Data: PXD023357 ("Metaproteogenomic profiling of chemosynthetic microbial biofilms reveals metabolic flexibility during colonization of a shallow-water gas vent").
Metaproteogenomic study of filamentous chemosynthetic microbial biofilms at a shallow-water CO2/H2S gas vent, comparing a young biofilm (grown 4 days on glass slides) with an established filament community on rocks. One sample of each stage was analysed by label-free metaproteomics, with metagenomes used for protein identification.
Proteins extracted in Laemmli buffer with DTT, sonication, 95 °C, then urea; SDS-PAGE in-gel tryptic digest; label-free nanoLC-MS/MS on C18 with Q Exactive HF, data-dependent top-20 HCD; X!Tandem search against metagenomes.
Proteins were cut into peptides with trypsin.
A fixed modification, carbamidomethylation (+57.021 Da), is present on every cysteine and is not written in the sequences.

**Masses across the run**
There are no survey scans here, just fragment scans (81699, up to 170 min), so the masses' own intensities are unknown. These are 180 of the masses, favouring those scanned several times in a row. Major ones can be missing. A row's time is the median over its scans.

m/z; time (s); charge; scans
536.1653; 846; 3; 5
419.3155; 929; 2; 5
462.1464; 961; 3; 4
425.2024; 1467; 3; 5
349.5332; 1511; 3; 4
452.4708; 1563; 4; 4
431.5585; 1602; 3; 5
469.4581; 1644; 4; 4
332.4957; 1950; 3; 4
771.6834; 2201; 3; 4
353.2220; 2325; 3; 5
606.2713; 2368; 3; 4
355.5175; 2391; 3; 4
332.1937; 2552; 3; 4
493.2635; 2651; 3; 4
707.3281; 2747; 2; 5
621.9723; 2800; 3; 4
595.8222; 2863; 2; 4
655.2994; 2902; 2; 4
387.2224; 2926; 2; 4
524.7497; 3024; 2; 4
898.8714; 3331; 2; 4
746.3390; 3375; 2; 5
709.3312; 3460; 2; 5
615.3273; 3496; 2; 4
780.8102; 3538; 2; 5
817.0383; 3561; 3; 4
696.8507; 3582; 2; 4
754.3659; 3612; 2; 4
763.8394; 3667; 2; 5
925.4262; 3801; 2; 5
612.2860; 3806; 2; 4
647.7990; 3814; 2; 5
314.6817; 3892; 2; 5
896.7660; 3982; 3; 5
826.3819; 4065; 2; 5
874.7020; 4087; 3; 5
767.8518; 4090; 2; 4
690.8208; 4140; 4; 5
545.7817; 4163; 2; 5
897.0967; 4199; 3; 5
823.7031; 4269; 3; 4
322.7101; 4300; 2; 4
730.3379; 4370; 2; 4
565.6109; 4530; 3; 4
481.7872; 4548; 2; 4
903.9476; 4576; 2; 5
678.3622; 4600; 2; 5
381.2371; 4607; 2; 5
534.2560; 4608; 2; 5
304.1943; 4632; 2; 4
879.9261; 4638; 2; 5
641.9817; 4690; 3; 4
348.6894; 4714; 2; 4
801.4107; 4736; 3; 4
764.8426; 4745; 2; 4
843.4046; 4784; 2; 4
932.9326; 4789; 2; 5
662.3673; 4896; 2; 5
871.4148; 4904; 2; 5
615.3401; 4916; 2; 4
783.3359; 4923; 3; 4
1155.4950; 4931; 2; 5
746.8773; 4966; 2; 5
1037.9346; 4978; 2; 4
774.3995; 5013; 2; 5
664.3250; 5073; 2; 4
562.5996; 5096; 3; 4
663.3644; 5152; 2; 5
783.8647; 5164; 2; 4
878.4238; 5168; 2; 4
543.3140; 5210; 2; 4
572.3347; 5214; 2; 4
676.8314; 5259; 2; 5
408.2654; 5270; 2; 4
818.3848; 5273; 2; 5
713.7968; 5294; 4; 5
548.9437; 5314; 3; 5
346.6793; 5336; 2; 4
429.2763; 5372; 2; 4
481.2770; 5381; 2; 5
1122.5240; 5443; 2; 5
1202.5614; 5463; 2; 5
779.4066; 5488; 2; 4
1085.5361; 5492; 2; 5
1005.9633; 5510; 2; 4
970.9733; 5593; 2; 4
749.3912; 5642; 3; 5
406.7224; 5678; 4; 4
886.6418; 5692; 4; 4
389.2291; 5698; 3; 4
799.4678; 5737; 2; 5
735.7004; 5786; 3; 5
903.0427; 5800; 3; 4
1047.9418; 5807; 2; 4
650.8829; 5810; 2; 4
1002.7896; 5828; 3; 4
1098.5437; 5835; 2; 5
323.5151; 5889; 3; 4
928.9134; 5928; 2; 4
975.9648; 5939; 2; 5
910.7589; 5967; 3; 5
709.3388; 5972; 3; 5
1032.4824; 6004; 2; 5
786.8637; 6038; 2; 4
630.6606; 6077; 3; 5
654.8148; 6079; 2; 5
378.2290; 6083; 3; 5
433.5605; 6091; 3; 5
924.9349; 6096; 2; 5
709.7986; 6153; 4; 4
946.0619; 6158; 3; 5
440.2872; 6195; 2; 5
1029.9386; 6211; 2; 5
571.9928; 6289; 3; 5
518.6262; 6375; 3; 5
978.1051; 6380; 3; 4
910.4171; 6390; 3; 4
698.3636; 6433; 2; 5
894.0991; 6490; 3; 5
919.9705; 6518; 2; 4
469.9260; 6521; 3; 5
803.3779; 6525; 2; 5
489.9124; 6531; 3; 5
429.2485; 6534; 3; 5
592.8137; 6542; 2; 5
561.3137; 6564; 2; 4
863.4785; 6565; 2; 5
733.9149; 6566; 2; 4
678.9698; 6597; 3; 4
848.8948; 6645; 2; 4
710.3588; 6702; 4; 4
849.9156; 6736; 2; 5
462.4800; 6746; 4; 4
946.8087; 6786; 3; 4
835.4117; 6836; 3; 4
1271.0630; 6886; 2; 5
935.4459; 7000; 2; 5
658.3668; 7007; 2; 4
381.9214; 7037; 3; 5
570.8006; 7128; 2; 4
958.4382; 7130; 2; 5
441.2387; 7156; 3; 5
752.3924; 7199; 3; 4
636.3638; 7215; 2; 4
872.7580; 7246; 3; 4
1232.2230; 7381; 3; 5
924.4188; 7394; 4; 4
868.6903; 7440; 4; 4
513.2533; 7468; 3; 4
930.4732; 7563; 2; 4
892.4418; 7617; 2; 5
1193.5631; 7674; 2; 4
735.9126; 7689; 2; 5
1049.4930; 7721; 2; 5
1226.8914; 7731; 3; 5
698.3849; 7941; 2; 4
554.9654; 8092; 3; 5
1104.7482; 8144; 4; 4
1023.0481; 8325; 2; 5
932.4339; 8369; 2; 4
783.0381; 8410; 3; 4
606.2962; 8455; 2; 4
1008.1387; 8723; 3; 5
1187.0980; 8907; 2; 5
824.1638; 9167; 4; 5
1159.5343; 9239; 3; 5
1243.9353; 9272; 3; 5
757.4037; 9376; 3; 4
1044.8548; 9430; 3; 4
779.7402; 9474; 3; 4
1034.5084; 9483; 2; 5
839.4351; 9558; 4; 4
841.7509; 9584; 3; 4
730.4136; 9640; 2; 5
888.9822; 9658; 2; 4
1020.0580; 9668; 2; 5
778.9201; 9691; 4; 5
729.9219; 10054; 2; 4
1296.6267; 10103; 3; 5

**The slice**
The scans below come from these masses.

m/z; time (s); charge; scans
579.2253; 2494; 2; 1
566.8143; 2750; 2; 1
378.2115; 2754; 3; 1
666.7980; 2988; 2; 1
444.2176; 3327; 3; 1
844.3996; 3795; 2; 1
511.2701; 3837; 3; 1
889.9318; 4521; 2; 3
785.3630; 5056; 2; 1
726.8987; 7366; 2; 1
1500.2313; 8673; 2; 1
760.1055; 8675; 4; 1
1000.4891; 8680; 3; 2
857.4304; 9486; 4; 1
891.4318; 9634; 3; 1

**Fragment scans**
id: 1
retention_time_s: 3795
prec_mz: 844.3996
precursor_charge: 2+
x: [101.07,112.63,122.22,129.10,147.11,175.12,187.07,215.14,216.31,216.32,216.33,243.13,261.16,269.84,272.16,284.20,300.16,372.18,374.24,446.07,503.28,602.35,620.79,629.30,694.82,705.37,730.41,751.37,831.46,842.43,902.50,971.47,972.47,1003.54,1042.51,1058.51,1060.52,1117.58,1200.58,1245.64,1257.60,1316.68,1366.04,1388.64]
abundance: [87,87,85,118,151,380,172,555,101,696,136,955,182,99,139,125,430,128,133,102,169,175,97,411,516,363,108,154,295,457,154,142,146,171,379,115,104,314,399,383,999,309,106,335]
Candidate: GEIMGGTAEHNAMITR (strong, 85%)
Peaks accounted for:
1257.60: y_12
243.13: internal-EI
215.14: internal-IT
694.82: y_13++
842.43: y_7
300.16: b_3
629.30: y_12++
1200.58: y_11
175.12: y_1
1042.51: y_9
705.37: y_6
1388.64: y_13
187.07: b_2
751.37: y_14++
972.47: y_8 M+1
971.47: y_8
272.16: a_3
620.79: y_12-NH3++

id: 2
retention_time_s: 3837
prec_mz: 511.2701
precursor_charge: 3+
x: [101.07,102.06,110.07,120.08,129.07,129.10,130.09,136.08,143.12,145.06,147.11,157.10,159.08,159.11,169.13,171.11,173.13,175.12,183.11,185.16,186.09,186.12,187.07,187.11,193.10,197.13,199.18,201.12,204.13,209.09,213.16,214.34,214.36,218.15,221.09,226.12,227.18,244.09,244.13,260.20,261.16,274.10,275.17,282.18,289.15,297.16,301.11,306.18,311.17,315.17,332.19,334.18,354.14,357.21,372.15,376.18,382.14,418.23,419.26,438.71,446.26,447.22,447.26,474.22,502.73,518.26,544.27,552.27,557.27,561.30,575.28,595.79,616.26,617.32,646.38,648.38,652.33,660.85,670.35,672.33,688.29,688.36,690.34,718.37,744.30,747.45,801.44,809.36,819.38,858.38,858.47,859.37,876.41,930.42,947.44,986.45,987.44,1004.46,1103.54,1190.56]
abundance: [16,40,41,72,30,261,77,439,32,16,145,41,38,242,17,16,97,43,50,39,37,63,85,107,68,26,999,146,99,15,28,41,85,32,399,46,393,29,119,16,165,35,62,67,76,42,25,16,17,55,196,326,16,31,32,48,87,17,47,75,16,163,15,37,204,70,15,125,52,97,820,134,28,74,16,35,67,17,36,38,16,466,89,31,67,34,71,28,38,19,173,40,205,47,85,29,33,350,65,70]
Candidate: INISVGAGEEGKDNK isolated at M+1 (strong, 85%)
Peaks accounted for:
1004.46: y_10
129.10: y_1-H2O
876.41: y_8
502.73: y_10++
261.16: y_2
147.11: y_1
595.79: y_12++
552.27: y_11++
244.13: y_2-NH3
561.30: y_5
690.34: y_6
947.44: y_9
130.09: y_1-NH3
438.71: y_8++
1190.56: y_12
652.33: y_13++
1103.54: y_11
315.17: internal-NIS
376.18: y_3
930.42: y_9-NH3
297.16: internal-NIS-H2O
102.06: imm. E
859.37: y_8-NH3
672.33: y_6-H2O
819.38: y_7
474.22: y_9++
186.09: internal-GAG
987.44: y_10-NH3
357.21: internal-ISVG
986.45: y_10-H2O
544.27: y_5-NH3

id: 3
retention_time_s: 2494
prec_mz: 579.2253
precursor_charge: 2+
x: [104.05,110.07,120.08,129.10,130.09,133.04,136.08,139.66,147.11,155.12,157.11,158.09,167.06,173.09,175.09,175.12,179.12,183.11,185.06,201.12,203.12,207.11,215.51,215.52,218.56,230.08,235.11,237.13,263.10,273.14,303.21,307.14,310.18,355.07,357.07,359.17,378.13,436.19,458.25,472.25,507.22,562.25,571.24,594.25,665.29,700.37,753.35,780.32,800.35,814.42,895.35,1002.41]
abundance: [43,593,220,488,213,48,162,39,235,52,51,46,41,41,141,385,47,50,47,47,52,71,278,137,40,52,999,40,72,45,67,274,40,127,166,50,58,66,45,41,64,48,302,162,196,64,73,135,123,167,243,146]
Candidate: DFDDASAECK (very strong, 99%)
Peaks accounted for:
235.11: a_2
129.10: y_1-H2O
307.14: y_2
895.35: y_8
147.11: y_1
120.08: imm. F
130.09: y_1-NH3
665.29: y_6
594.25: y_5
780.32: y_7
263.10: b_2
436.19: y_3
507.22: y_4
378.13: b_3
133.04: imm. C(cam)

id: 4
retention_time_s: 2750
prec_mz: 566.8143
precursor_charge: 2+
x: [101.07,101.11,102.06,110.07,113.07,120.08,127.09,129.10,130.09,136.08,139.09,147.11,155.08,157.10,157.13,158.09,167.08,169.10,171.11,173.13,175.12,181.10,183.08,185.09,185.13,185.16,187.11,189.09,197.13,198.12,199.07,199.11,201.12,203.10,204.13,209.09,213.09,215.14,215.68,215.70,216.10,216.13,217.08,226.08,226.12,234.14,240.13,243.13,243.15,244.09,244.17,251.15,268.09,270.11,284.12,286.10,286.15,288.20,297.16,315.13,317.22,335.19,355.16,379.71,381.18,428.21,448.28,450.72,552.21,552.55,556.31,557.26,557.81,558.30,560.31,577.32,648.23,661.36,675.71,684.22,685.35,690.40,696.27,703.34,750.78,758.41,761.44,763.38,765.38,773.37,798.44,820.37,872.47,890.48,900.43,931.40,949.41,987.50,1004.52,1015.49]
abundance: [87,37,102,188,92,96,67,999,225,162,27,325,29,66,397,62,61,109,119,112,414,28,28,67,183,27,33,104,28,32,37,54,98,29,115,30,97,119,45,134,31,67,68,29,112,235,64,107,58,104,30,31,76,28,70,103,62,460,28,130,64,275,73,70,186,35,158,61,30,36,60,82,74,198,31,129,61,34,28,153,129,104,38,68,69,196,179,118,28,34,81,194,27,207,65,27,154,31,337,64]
Candidate: KNEALEITSK (very strong, 99%)
Peaks accounted for:
129.10: y_1-H2O
1004.52: y_9
147.11: y_1
335.19: y_3
234.14: y_2
130.09: y_1-NH3
890.48: y_8
558.30: p-NH3++
761.44: y_7
448.28: y_4
315.13: internal-NEA
685.35: b_6
577.32: y_5
226.12: b_2-NH3
690.40: y_6
102.06: imm. E
798.44: b_7
557.81: p-H2O++
355.16: b_3-NH3
216.13: y_2-H2O
556.31: b_5
243.15: b_2
101.11: a_1
428.21: internal-NEAL
987.50: y_9-NH3
872.47: y_8-H2O

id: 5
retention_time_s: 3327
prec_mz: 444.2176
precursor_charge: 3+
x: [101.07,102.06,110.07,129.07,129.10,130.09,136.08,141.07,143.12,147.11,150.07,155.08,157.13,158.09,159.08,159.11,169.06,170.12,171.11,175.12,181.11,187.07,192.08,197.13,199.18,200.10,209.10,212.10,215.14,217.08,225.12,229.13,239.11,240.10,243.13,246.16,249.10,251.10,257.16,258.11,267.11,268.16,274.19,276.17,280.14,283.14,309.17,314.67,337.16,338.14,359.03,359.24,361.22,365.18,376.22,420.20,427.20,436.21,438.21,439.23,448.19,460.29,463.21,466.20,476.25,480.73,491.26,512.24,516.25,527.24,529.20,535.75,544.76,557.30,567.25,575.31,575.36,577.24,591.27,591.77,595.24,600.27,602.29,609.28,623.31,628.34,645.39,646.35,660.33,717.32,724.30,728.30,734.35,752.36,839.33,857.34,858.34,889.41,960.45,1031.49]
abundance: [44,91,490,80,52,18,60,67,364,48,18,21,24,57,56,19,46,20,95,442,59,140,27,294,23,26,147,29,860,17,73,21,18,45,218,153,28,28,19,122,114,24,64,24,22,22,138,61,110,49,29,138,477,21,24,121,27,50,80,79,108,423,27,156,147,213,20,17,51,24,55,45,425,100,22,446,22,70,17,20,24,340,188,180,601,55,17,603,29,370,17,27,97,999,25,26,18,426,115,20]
Candidate: IEGAAHEFDSVR (very strong, 99%)
Peaks accounted for:
752.36: y_6
215.14: a_2
623.31: y_5
110.07: imm. H
361.22: y_3
175.12: y_1
889.41: y_7
544.76: y_10++
600.27: y_11-H2O++
243.13: b_2
480.73: y_8++
609.28: y_11++
476.25: y_4
209.10: internal-AH
187.07: internal-EG
258.11: internal-EGA
960.45: y_8
267.11: internal-HE
337.16: internal-GAAH
734.35: y_6-H2O
102.06: imm. E
438.21: p-H2O+++
129.07: internal-GA
225.12: b_2-H2O
274.19: y_2
181.11: internal-AH-CO
158.09: y_1-NH3
159.08: internal-EG-CO
529.20: internal-HEFD
516.25: y_9++
436.21: y_7-H2O++
338.14: internal-AHE
169.06: internal-EG-H2O
240.10: internal-EGA-H2O
535.75: y_10-H2O++
101.07: internal-GA-CO
249.10: internal-HE-H2O
200.10: internal-GAA
280.14: internal-AAH
1031.49: y_9
257.16: y_2-NH3
239.11: internal-HE-CO

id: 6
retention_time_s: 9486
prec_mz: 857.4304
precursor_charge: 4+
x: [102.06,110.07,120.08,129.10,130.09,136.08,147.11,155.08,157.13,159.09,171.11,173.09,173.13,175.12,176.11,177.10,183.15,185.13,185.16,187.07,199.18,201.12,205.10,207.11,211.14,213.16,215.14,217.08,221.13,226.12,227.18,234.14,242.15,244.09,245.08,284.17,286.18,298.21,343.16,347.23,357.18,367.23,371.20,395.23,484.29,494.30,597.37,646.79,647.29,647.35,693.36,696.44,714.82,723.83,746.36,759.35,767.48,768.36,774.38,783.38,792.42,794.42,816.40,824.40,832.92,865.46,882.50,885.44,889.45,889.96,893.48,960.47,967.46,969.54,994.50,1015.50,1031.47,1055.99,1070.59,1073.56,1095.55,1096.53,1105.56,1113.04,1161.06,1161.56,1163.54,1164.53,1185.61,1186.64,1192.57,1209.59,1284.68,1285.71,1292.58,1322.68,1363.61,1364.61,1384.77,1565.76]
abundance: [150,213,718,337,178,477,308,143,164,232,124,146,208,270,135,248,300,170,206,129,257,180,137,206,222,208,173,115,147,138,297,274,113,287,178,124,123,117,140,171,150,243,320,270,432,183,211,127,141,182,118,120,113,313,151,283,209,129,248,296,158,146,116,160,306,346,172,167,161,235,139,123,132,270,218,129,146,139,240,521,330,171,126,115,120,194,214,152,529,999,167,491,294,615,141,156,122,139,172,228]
Candidate: GFETLHVTYDDATAILIGDALNTEAFYHLSK isolated at M+1 (weak, 50%) / GFETLHVTYDDATAILIGDALNTEAFYHISK isolated at M+1 (weak, 50%)
Peaks accounted for (best match):
120.08: imm. F
1209.59: y_10
136.08: imm. Y
484.29: y_4
865.46: y_7
129.10: y_1-H2O
1095.55: y_9
147.11: y_1
783.38: y_14++
244.09: internal-GDA
234.14: y_2
774.38: y_14-H2O++
177.10: a_2
1565.76: y_14
994.50: y_8
1163.54: b_10
110.07: imm. H
647.35: y_5
130.09: y_1-NH3
347.23: y_3
885.44: b_8
1192.57: y_10-NH3
1322.68: y_11
746.36: y_13-NH3++
357.18: internal-IGDA
102.06: imm. E
794.42: y_6
205.10: b_2
286.18: internal-TAI
298.21: internal-AIL

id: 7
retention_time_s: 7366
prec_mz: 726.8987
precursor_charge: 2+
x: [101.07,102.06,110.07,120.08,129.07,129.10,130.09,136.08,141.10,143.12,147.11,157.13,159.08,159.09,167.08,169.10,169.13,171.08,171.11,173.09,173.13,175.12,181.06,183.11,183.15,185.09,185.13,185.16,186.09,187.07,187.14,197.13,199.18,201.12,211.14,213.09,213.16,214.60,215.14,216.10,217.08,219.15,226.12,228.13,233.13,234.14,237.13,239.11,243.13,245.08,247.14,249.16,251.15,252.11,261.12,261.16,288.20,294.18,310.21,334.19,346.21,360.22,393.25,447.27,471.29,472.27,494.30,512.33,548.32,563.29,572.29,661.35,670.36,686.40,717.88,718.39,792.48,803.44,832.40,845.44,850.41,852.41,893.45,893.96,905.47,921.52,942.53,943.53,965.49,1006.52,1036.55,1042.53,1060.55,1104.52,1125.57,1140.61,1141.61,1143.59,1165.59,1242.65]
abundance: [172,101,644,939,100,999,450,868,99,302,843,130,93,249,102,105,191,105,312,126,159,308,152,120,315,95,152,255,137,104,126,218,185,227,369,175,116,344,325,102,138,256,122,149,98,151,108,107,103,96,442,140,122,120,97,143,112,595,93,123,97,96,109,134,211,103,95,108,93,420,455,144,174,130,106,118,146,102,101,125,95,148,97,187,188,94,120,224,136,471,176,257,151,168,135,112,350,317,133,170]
Candidate: LPVHTTYFTVFK (very strong, 99%)
Peaks accounted for:
129.10: y_1-H2O
120.08: imm. F
136.08: imm. Y
147.11: y_1
110.07: imm. H
294.18: y_2
1006.52: y_8
572.29: y_9++
130.09: y_1-NH3
247.14: internal-VF
563.29: y_9-H2O++
211.14: b_2
1141.61: b_10-H2O
1143.59: y_9
183.15: a_2
1042.53: b_9-H2O
219.15: internal-VF-CO
201.12: internal-TV
197.13: internal-PV
169.13: internal-PV-CO
905.47: y_7
670.36: y_11++
1242.65: y_10
173.13: internal-TV-CO
1060.55: b_9
661.35: y_11-H2O++
1125.57: y_9-H2O
447.27: b_4
334.19: internal-PVH
183.11: internal-TV-H2O
393.25: y_3
237.13: internal-VH
239.11: internal-HT
494.30: y_4
310.21: b_3
548.32: b_5

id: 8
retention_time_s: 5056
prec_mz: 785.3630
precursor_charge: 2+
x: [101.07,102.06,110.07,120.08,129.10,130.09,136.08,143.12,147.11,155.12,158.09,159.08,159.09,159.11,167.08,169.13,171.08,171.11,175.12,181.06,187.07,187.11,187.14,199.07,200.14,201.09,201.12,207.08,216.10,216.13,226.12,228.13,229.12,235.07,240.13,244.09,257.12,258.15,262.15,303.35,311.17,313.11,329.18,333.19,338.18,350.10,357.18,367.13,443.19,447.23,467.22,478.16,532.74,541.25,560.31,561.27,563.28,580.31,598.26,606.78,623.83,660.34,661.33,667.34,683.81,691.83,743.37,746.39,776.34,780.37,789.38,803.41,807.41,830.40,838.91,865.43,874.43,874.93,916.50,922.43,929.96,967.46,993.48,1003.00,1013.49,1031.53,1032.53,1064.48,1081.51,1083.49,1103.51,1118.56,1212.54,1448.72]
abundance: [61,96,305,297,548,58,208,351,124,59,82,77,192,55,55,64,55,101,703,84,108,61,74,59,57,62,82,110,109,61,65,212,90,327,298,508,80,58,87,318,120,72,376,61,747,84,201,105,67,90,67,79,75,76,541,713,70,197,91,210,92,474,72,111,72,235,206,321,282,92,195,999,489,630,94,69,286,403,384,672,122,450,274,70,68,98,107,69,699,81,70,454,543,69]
Candidate: GEGIMNHSYLEYR isolated at M+1 (very strong, 99%)
Peaks accounted for:
338.18: y_2
175.12: y_1
1081.51: y_8
830.40: y_6
1212.54: y_9
244.09: b_3
967.46: y_7
329.18: a_4
110.07: imm. H
776.34: p-NH3++
691.83: y_11++
606.78: y_9++
136.08: imm. Y
743.37: y_5
357.18: b_4
580.31: y_4
216.10: a_3
187.07: b_2
102.06: imm. E
598.26: y_9-NH3++
158.09: y_1-NH3
159.08: a_2
541.25: y_8++
532.74: y_8-NH3++
563.28: y_4-NH3
1064.48: y_8-NH3
467.22: y_3

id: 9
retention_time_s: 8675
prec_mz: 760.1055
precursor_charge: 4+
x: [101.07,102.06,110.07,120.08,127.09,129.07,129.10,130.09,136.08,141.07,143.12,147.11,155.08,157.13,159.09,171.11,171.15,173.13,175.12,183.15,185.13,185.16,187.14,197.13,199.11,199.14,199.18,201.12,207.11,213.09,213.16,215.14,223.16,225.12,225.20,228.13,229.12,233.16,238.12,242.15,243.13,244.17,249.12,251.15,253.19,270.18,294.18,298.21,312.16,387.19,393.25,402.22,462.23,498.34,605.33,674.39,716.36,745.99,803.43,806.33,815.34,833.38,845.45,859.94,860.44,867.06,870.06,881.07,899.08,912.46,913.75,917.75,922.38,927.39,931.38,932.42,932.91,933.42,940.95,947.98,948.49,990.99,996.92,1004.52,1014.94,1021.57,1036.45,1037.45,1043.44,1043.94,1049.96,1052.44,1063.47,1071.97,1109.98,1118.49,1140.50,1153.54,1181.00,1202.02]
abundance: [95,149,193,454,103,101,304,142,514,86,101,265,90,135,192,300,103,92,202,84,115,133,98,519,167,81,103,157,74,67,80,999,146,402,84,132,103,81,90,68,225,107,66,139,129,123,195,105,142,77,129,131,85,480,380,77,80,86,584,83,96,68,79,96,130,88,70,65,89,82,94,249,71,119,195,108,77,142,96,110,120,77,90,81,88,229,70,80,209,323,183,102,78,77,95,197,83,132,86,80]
Candidate: ELGPTFIHAYTSCNIEYSIPTPDVFK, carrying a calcium ion in place of two protons (+37.947 Da) at an undetermined site (weak, 40%)
Peaks accounted for:
215.14: a_2
803.43: y_7
197.13: y_3++
136.08: imm. Y
120.08: imm. F
225.12: b_2-H2O
605.33: y_5
129.10: y_1-H2O
147.11: y_1
243.13: b_2
294.18: y_2
110.07: imm. H
102.06: a_1
312.16: internal-PDV
130.09: y_1-NH3
402.22: y_7++
393.25: y_3
948.49: b_9-H2O
927.39: b_16-H2O++
932.42: y_24+++
1052.44: b_18-H2O++
1140.50: y_19++
1063.47: y_18-NH3++
1071.97: y_18++
1036.45: y_17++
881.07: y_22+++

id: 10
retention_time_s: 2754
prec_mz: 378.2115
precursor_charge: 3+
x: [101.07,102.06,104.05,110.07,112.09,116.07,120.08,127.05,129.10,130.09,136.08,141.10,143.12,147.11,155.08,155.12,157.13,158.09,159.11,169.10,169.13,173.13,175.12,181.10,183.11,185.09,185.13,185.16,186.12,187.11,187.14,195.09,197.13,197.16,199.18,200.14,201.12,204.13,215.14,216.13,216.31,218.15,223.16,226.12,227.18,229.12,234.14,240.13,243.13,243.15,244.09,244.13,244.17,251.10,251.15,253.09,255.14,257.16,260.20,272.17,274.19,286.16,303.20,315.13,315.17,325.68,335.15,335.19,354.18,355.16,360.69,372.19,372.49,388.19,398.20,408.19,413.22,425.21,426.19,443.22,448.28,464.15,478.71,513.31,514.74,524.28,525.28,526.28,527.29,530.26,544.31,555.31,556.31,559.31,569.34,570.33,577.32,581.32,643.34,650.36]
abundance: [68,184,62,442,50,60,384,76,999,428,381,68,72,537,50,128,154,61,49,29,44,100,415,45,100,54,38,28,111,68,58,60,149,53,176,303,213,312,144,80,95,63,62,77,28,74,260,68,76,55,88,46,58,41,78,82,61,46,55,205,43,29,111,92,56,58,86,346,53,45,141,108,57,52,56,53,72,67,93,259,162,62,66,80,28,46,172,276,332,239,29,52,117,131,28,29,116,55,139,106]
The same neutral mass as scan 4, in a different charge state and at about the same time. Recurring here: scan 4's b_2, b_5, y_1, y_2, y_3, y_4 and y_5.
Candidate: KNEALEITSK (very strong, 99%)
Peaks accounted for:
129.10: y_1-H2O
147.11: y_1
130.09: y_1-NH3
335.19: y_3
234.14: y_2
443.22: b_4
102.06: imm. E
448.28: y_4
559.31: y_5-H2O
556.31: b_5
577.32: y_5
372.19: b_3
426.19: b_4-NH3
315.13: internal-NEA
216.13: y_2-H2O
226.12: b_2-NH3
425.21: b_4-H2O
243.15: b_2
354.18: b_3-H2O
355.16: b_3-NH3

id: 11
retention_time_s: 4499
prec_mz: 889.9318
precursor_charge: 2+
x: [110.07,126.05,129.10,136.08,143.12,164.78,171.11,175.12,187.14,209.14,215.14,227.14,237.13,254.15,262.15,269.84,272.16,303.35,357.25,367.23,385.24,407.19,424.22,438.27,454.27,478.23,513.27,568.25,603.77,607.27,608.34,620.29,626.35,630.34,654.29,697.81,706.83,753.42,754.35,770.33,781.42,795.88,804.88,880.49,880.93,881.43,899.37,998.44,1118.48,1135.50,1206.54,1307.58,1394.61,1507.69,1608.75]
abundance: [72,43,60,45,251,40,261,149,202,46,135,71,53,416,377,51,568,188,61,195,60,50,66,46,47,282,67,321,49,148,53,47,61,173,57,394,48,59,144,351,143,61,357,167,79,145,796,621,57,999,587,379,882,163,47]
Candidate: GITISTAHVEYESDTR (very strong, 99%)
Peaks accounted for:
1135.50: y_9
1394.61: y_12
899.37: y_7
998.44: y_8
1206.54: y_10
272.16: b_3
254.15: b_3-H2O
697.81: y_12++
1307.58: y_11
804.88: y_14++
770.33: y_6
568.25: y_9++
478.23: y_4
171.11: b_2
143.12: a_2
187.14: internal-IT-CO
367.23: b_4-H2O
880.49: b_9
1507.69: y_13
175.12: y_1
607.27: y_5
881.43: p-NH3++
754.35: y_13++
781.42: b_8
215.14: internal-IT
880.93: p-H2O++
110.07: imm. H
795.88: y_14-H2O++
626.35: b_7-H2O
357.25: a_4
385.24: b_4
753.42: a_8
1118.48: y_9-NH3
654.29: y_11++
237.13: internal-HV
603.77: y_10++
1608.75: y_14
454.27: b_5-H2O
209.14: internal-HV-CO
136.08: imm. Y

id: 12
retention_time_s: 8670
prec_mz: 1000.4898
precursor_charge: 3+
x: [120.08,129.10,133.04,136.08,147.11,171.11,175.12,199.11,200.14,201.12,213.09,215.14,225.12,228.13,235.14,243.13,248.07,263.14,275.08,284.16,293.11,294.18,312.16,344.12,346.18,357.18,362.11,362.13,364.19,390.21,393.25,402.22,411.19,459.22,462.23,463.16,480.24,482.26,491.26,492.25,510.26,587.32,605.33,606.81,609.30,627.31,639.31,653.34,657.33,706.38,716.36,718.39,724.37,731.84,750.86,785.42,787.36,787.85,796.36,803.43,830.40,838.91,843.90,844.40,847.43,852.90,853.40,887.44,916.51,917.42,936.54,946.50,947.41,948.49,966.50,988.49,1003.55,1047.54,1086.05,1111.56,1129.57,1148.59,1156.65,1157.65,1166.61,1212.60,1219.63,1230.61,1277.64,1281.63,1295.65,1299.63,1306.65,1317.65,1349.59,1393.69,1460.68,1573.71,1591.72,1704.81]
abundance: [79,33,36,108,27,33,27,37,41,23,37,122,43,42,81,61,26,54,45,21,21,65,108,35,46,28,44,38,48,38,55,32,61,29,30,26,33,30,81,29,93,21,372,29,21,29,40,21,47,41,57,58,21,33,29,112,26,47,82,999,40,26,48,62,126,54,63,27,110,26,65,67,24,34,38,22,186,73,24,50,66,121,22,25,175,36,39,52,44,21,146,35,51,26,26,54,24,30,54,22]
Candidate: ELGPTFIHAYTSCNIEYSIPTPDVFK (very strong, 99%)
Peaks accounted for:
803.43: y_7
605.33: y_5
1003.55: y_9
1166.61: y_10
1295.65: y_11
215.14: a_2
1148.59: y_10-H2O
785.42: y_7-H2O
916.51: y_8
136.08: imm. Y
312.16: internal-PDV
510.26: internal-PTPDV
796.36: b_14++
120.08: imm. F
1129.57: b_10
294.18: y_2
853.40: b_15++ M+1
844.40: b_15-NH3++
243.13: b_2
411.19: internal-PTPD
393.25: y_3
852.90: b_15++
1591.72: b_14
1230.61: b_11
1111.56: b_10-H2O
843.90: b_15-H2O++
364.19: internal-YSI
657.33: internal-PTPDVF
787.85: b_14-NH3++
346.18: internal-PTF
275.08: internal-CN
1277.64: y_11-H2O
362.11: internal-SCN
225.12: b_2-H2O
228.13: internal-NI
706.38: y_6
200.14: internal-NI-CO
966.50: b_9
199.11: internal-PT
213.09: internal-PD
1212.60: b_11-H2O
133.04: imm. C(cam)
1299.63: b_12-H2O
948.49: b_9-H2O
171.11: internal-LG
129.10: y_1-H2O
480.24: b_5-H2O
402.22: y_7++
1573.71: b_14-H2O
459.22: internal-PDVF
606.81: b_11-H2O++
627.31: b_6-H2O
357.18: internal-NIE
147.11: y_1
463.16: internal-TSCN
787.36: b_14-H2O++
248.07: internal-SC
1317.65: b_12
917.42: b_16++
201.12: internal-SI
1704.81: b_15
293.11: internal-EY
587.32: y_5-H2O

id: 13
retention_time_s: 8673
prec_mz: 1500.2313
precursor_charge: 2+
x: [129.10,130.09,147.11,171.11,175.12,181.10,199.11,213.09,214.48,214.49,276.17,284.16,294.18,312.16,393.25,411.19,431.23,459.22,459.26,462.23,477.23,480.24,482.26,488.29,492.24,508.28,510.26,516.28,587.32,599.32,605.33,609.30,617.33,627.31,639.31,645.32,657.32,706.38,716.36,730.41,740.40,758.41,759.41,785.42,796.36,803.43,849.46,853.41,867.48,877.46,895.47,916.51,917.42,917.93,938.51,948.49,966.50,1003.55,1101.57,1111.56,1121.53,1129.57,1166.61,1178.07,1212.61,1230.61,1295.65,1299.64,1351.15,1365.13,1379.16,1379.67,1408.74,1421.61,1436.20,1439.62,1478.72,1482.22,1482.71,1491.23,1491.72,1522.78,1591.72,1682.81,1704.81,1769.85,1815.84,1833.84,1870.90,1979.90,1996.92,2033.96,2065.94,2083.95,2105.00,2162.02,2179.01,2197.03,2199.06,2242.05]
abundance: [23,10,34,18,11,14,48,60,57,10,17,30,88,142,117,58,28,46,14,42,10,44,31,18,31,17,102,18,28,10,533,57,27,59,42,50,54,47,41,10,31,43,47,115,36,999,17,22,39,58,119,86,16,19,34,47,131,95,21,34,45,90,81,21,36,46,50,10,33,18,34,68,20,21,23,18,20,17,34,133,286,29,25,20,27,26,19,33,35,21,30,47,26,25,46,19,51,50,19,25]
Same neutral mass as scan 12, in a different charge state and at about the same time. Shared peaks include that scan's y_3, y_5, y_6, y_7, y_8, y_9, y_10 and y_11.
Candidate: ELGPTFIHAYTSCNIEYSIPTPDVFK (very strong, 99%)
Peaks accounted for:
803.43: y_7
605.33: y_5
1491.72: p-NH3++
312.16: internal-PDV
1491.23: p-H2O++
966.50: b_9
895.47: b_8
393.25: y_3
785.42: y_7-H2O
510.26: internal-PTPDV
1003.55: y_9
1129.57: b_10
294.18: y_2
916.51: y_8
1166.61: y_10
1379.67: y_24++ M+1
213.09: internal-PD
627.31: b_6-H2O
411.19: internal-PTPD
877.46: b_8-H2O
657.32: internal-PTPDVF
2179.01: b_19-H2O
1295.65: y_11
2197.03: b_19
645.32: b_6
199.11: internal-PT
948.49: b_9-H2O
2033.96: y_17
706.38: y_6
459.22: internal-PDVF
2105.00: y_18
1230.61: b_11
1121.53: y_19++
480.24: b_5-H2O
758.41: b_7
867.48: a_8
1212.61: b_11-H2O
796.36: b_14++
1870.90: y_16
1379.16: y_24++
1111.56: b_10-H2O
938.51: a_9
147.11: y_1
1833.84: b_16
740.40: b_7-H2O
1996.92: b_17
1522.78: y_13
587.32: y_5-H2O
617.33: a_6
1704.81: b_15
2065.94: b_18-H2O
1769.85: y_15
2083.95: b_18
2242.05: y_19
1591.72: b_14
129.10: y_1-H2O
1178.07: y_20++
1101.57: a_10
1979.90: b_17-NH3
1408.74: y_12
1682.81: y_14
917.93: b_16++ M+1
1815.84: b_16-H2O
171.11: internal-LG
276.17: y_2-H2O
508.28: y_4
917.42: b_16++
459.26: internal-PTFI
181.10: internal-PT-H2O
730.41: a_7
1299.64: b_12-H2O
130.09: y_1-NH3

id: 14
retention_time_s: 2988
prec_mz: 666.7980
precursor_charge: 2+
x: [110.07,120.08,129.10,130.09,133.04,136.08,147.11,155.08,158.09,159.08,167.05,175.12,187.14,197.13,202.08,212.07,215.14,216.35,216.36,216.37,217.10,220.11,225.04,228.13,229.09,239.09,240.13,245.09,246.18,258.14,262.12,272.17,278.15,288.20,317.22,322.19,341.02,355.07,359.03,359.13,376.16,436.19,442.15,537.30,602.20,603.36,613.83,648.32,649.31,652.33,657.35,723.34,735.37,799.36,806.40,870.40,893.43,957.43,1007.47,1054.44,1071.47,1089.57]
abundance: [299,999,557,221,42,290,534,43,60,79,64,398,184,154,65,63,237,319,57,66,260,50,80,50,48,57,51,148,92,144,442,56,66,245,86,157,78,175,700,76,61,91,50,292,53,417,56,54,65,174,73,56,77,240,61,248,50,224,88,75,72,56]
Candidate: FNNSAM[Oxidation]DGYAVK (very strong, 99%)
Peaks accounted for:
120.08: imm. F
129.10: y_1-H2O
147.11: y_1
262.12: b_2
537.30: y_5
136.08: imm. Y
870.40: y_8
799.36: y_7
957.43: y_9
130.09: y_1-NH3
652.33: y_6
245.09: b_2-NH3
246.18: y_2
317.22: y_3
159.08: internal-SA
735.37: y_7-CH4SO
359.13: b_3-NH3
1054.44: y_10-NH3
1071.47: y_10
202.08: internal-NS
806.40: y_8-CH4SO
376.16: b_3
893.43: y_9-CH4SO
229.09: internal-NN

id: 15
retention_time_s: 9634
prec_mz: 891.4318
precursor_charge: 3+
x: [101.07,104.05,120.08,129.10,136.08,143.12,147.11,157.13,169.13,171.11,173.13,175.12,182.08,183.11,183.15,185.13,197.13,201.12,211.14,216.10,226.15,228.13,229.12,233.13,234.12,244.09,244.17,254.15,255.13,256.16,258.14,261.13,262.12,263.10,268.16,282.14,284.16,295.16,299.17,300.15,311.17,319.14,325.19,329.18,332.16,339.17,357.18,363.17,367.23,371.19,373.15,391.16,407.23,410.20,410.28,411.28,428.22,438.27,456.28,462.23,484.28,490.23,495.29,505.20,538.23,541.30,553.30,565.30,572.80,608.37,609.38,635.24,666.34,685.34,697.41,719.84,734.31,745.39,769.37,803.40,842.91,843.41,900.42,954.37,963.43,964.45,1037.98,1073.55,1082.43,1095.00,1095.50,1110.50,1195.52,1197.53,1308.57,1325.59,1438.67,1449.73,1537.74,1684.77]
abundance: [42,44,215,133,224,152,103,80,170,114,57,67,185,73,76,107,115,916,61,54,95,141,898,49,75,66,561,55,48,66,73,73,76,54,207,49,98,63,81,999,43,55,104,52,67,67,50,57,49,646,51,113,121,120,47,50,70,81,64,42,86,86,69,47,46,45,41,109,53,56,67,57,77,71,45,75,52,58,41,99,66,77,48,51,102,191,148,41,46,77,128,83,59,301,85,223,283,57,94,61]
Candidate: DLAALNFGADFVLQSFCHTSAYPK (very strong, 99%)
Peaks accounted for:
300.15: b_3
201.12: a_2
229.12: b_2
371.19: b_4
244.17: y_2
1197.53: y_10
1438.67: y_12
136.08: imm. Y
1325.59: y_11
120.08: imm. F
964.45: y_17++
1037.98: y_18++
228.13: internal-LN
129.10: y_1-H2O
1095.50: y_19++ M+1
407.23: y_3
391.16: internal-FGAD
565.30: y_5
185.13: internal-LA
147.11: y_1
963.43: y_8
803.40: y_7
226.15: y_2-H2O
1537.74: y_13
484.28: b_5
1308.57: y_11-NH3
1110.50: y_9
299.17: internal-ALN
157.13: internal-LA-CO
843.41: y_14++ M+1
1095.00: y_19++
666.34: y_6
262.12: internal-NF
234.12: internal-NF-CO
719.84: y_12++
332.16: internal-AYP
244.09: internal-GAD
256.16: internal-LAA
842.91: y_14++
456.28: a_5
745.39: b_7
363.17: internal-QSF
319.14: internal-NFG
263.10: internal-DF
216.10: internal-QS
329.18: internal-LQS
282.14: b_3-H2O
900.42: y_15++
311.17: internal-LQS-H2O
101.07: imm. Q
769.37: y_13++

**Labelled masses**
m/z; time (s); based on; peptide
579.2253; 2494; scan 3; DFDDASAECK
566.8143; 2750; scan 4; KNEALEITSK
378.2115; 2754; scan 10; KNEALEITSK
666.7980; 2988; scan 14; FNNSAM[Oxidation]DGYAVK
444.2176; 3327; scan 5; IEGAAHEFDSVR
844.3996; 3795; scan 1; GEIMGGTAEHNAMITR
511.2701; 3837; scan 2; INISVGAGEEGKDNK isolated at M+1
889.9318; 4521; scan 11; GITISTAHVEYESDTR
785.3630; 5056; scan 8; GEGIMNHSYLEYR isolated at M+1
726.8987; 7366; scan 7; LPVHTTYFTVFK
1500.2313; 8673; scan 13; ELGPTFIHAYTSCNIEYSIPTPDVFK
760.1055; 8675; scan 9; ELGPTFIHAYTSCNIEYSIPTPDVFK with a calcium ion in place of two protons (+37.947 Da); the site is not settled (only a guess)
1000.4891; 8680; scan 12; ELGPTFIHAYTSCNIEYSIPTPDVFK
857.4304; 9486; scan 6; GFETLHVTYDDATAILIGDALNTEAFYHLSK isolated at M+1 (I or L uncertain)
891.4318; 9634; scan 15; DLAALNFGADFVLQSFCHTSAYPK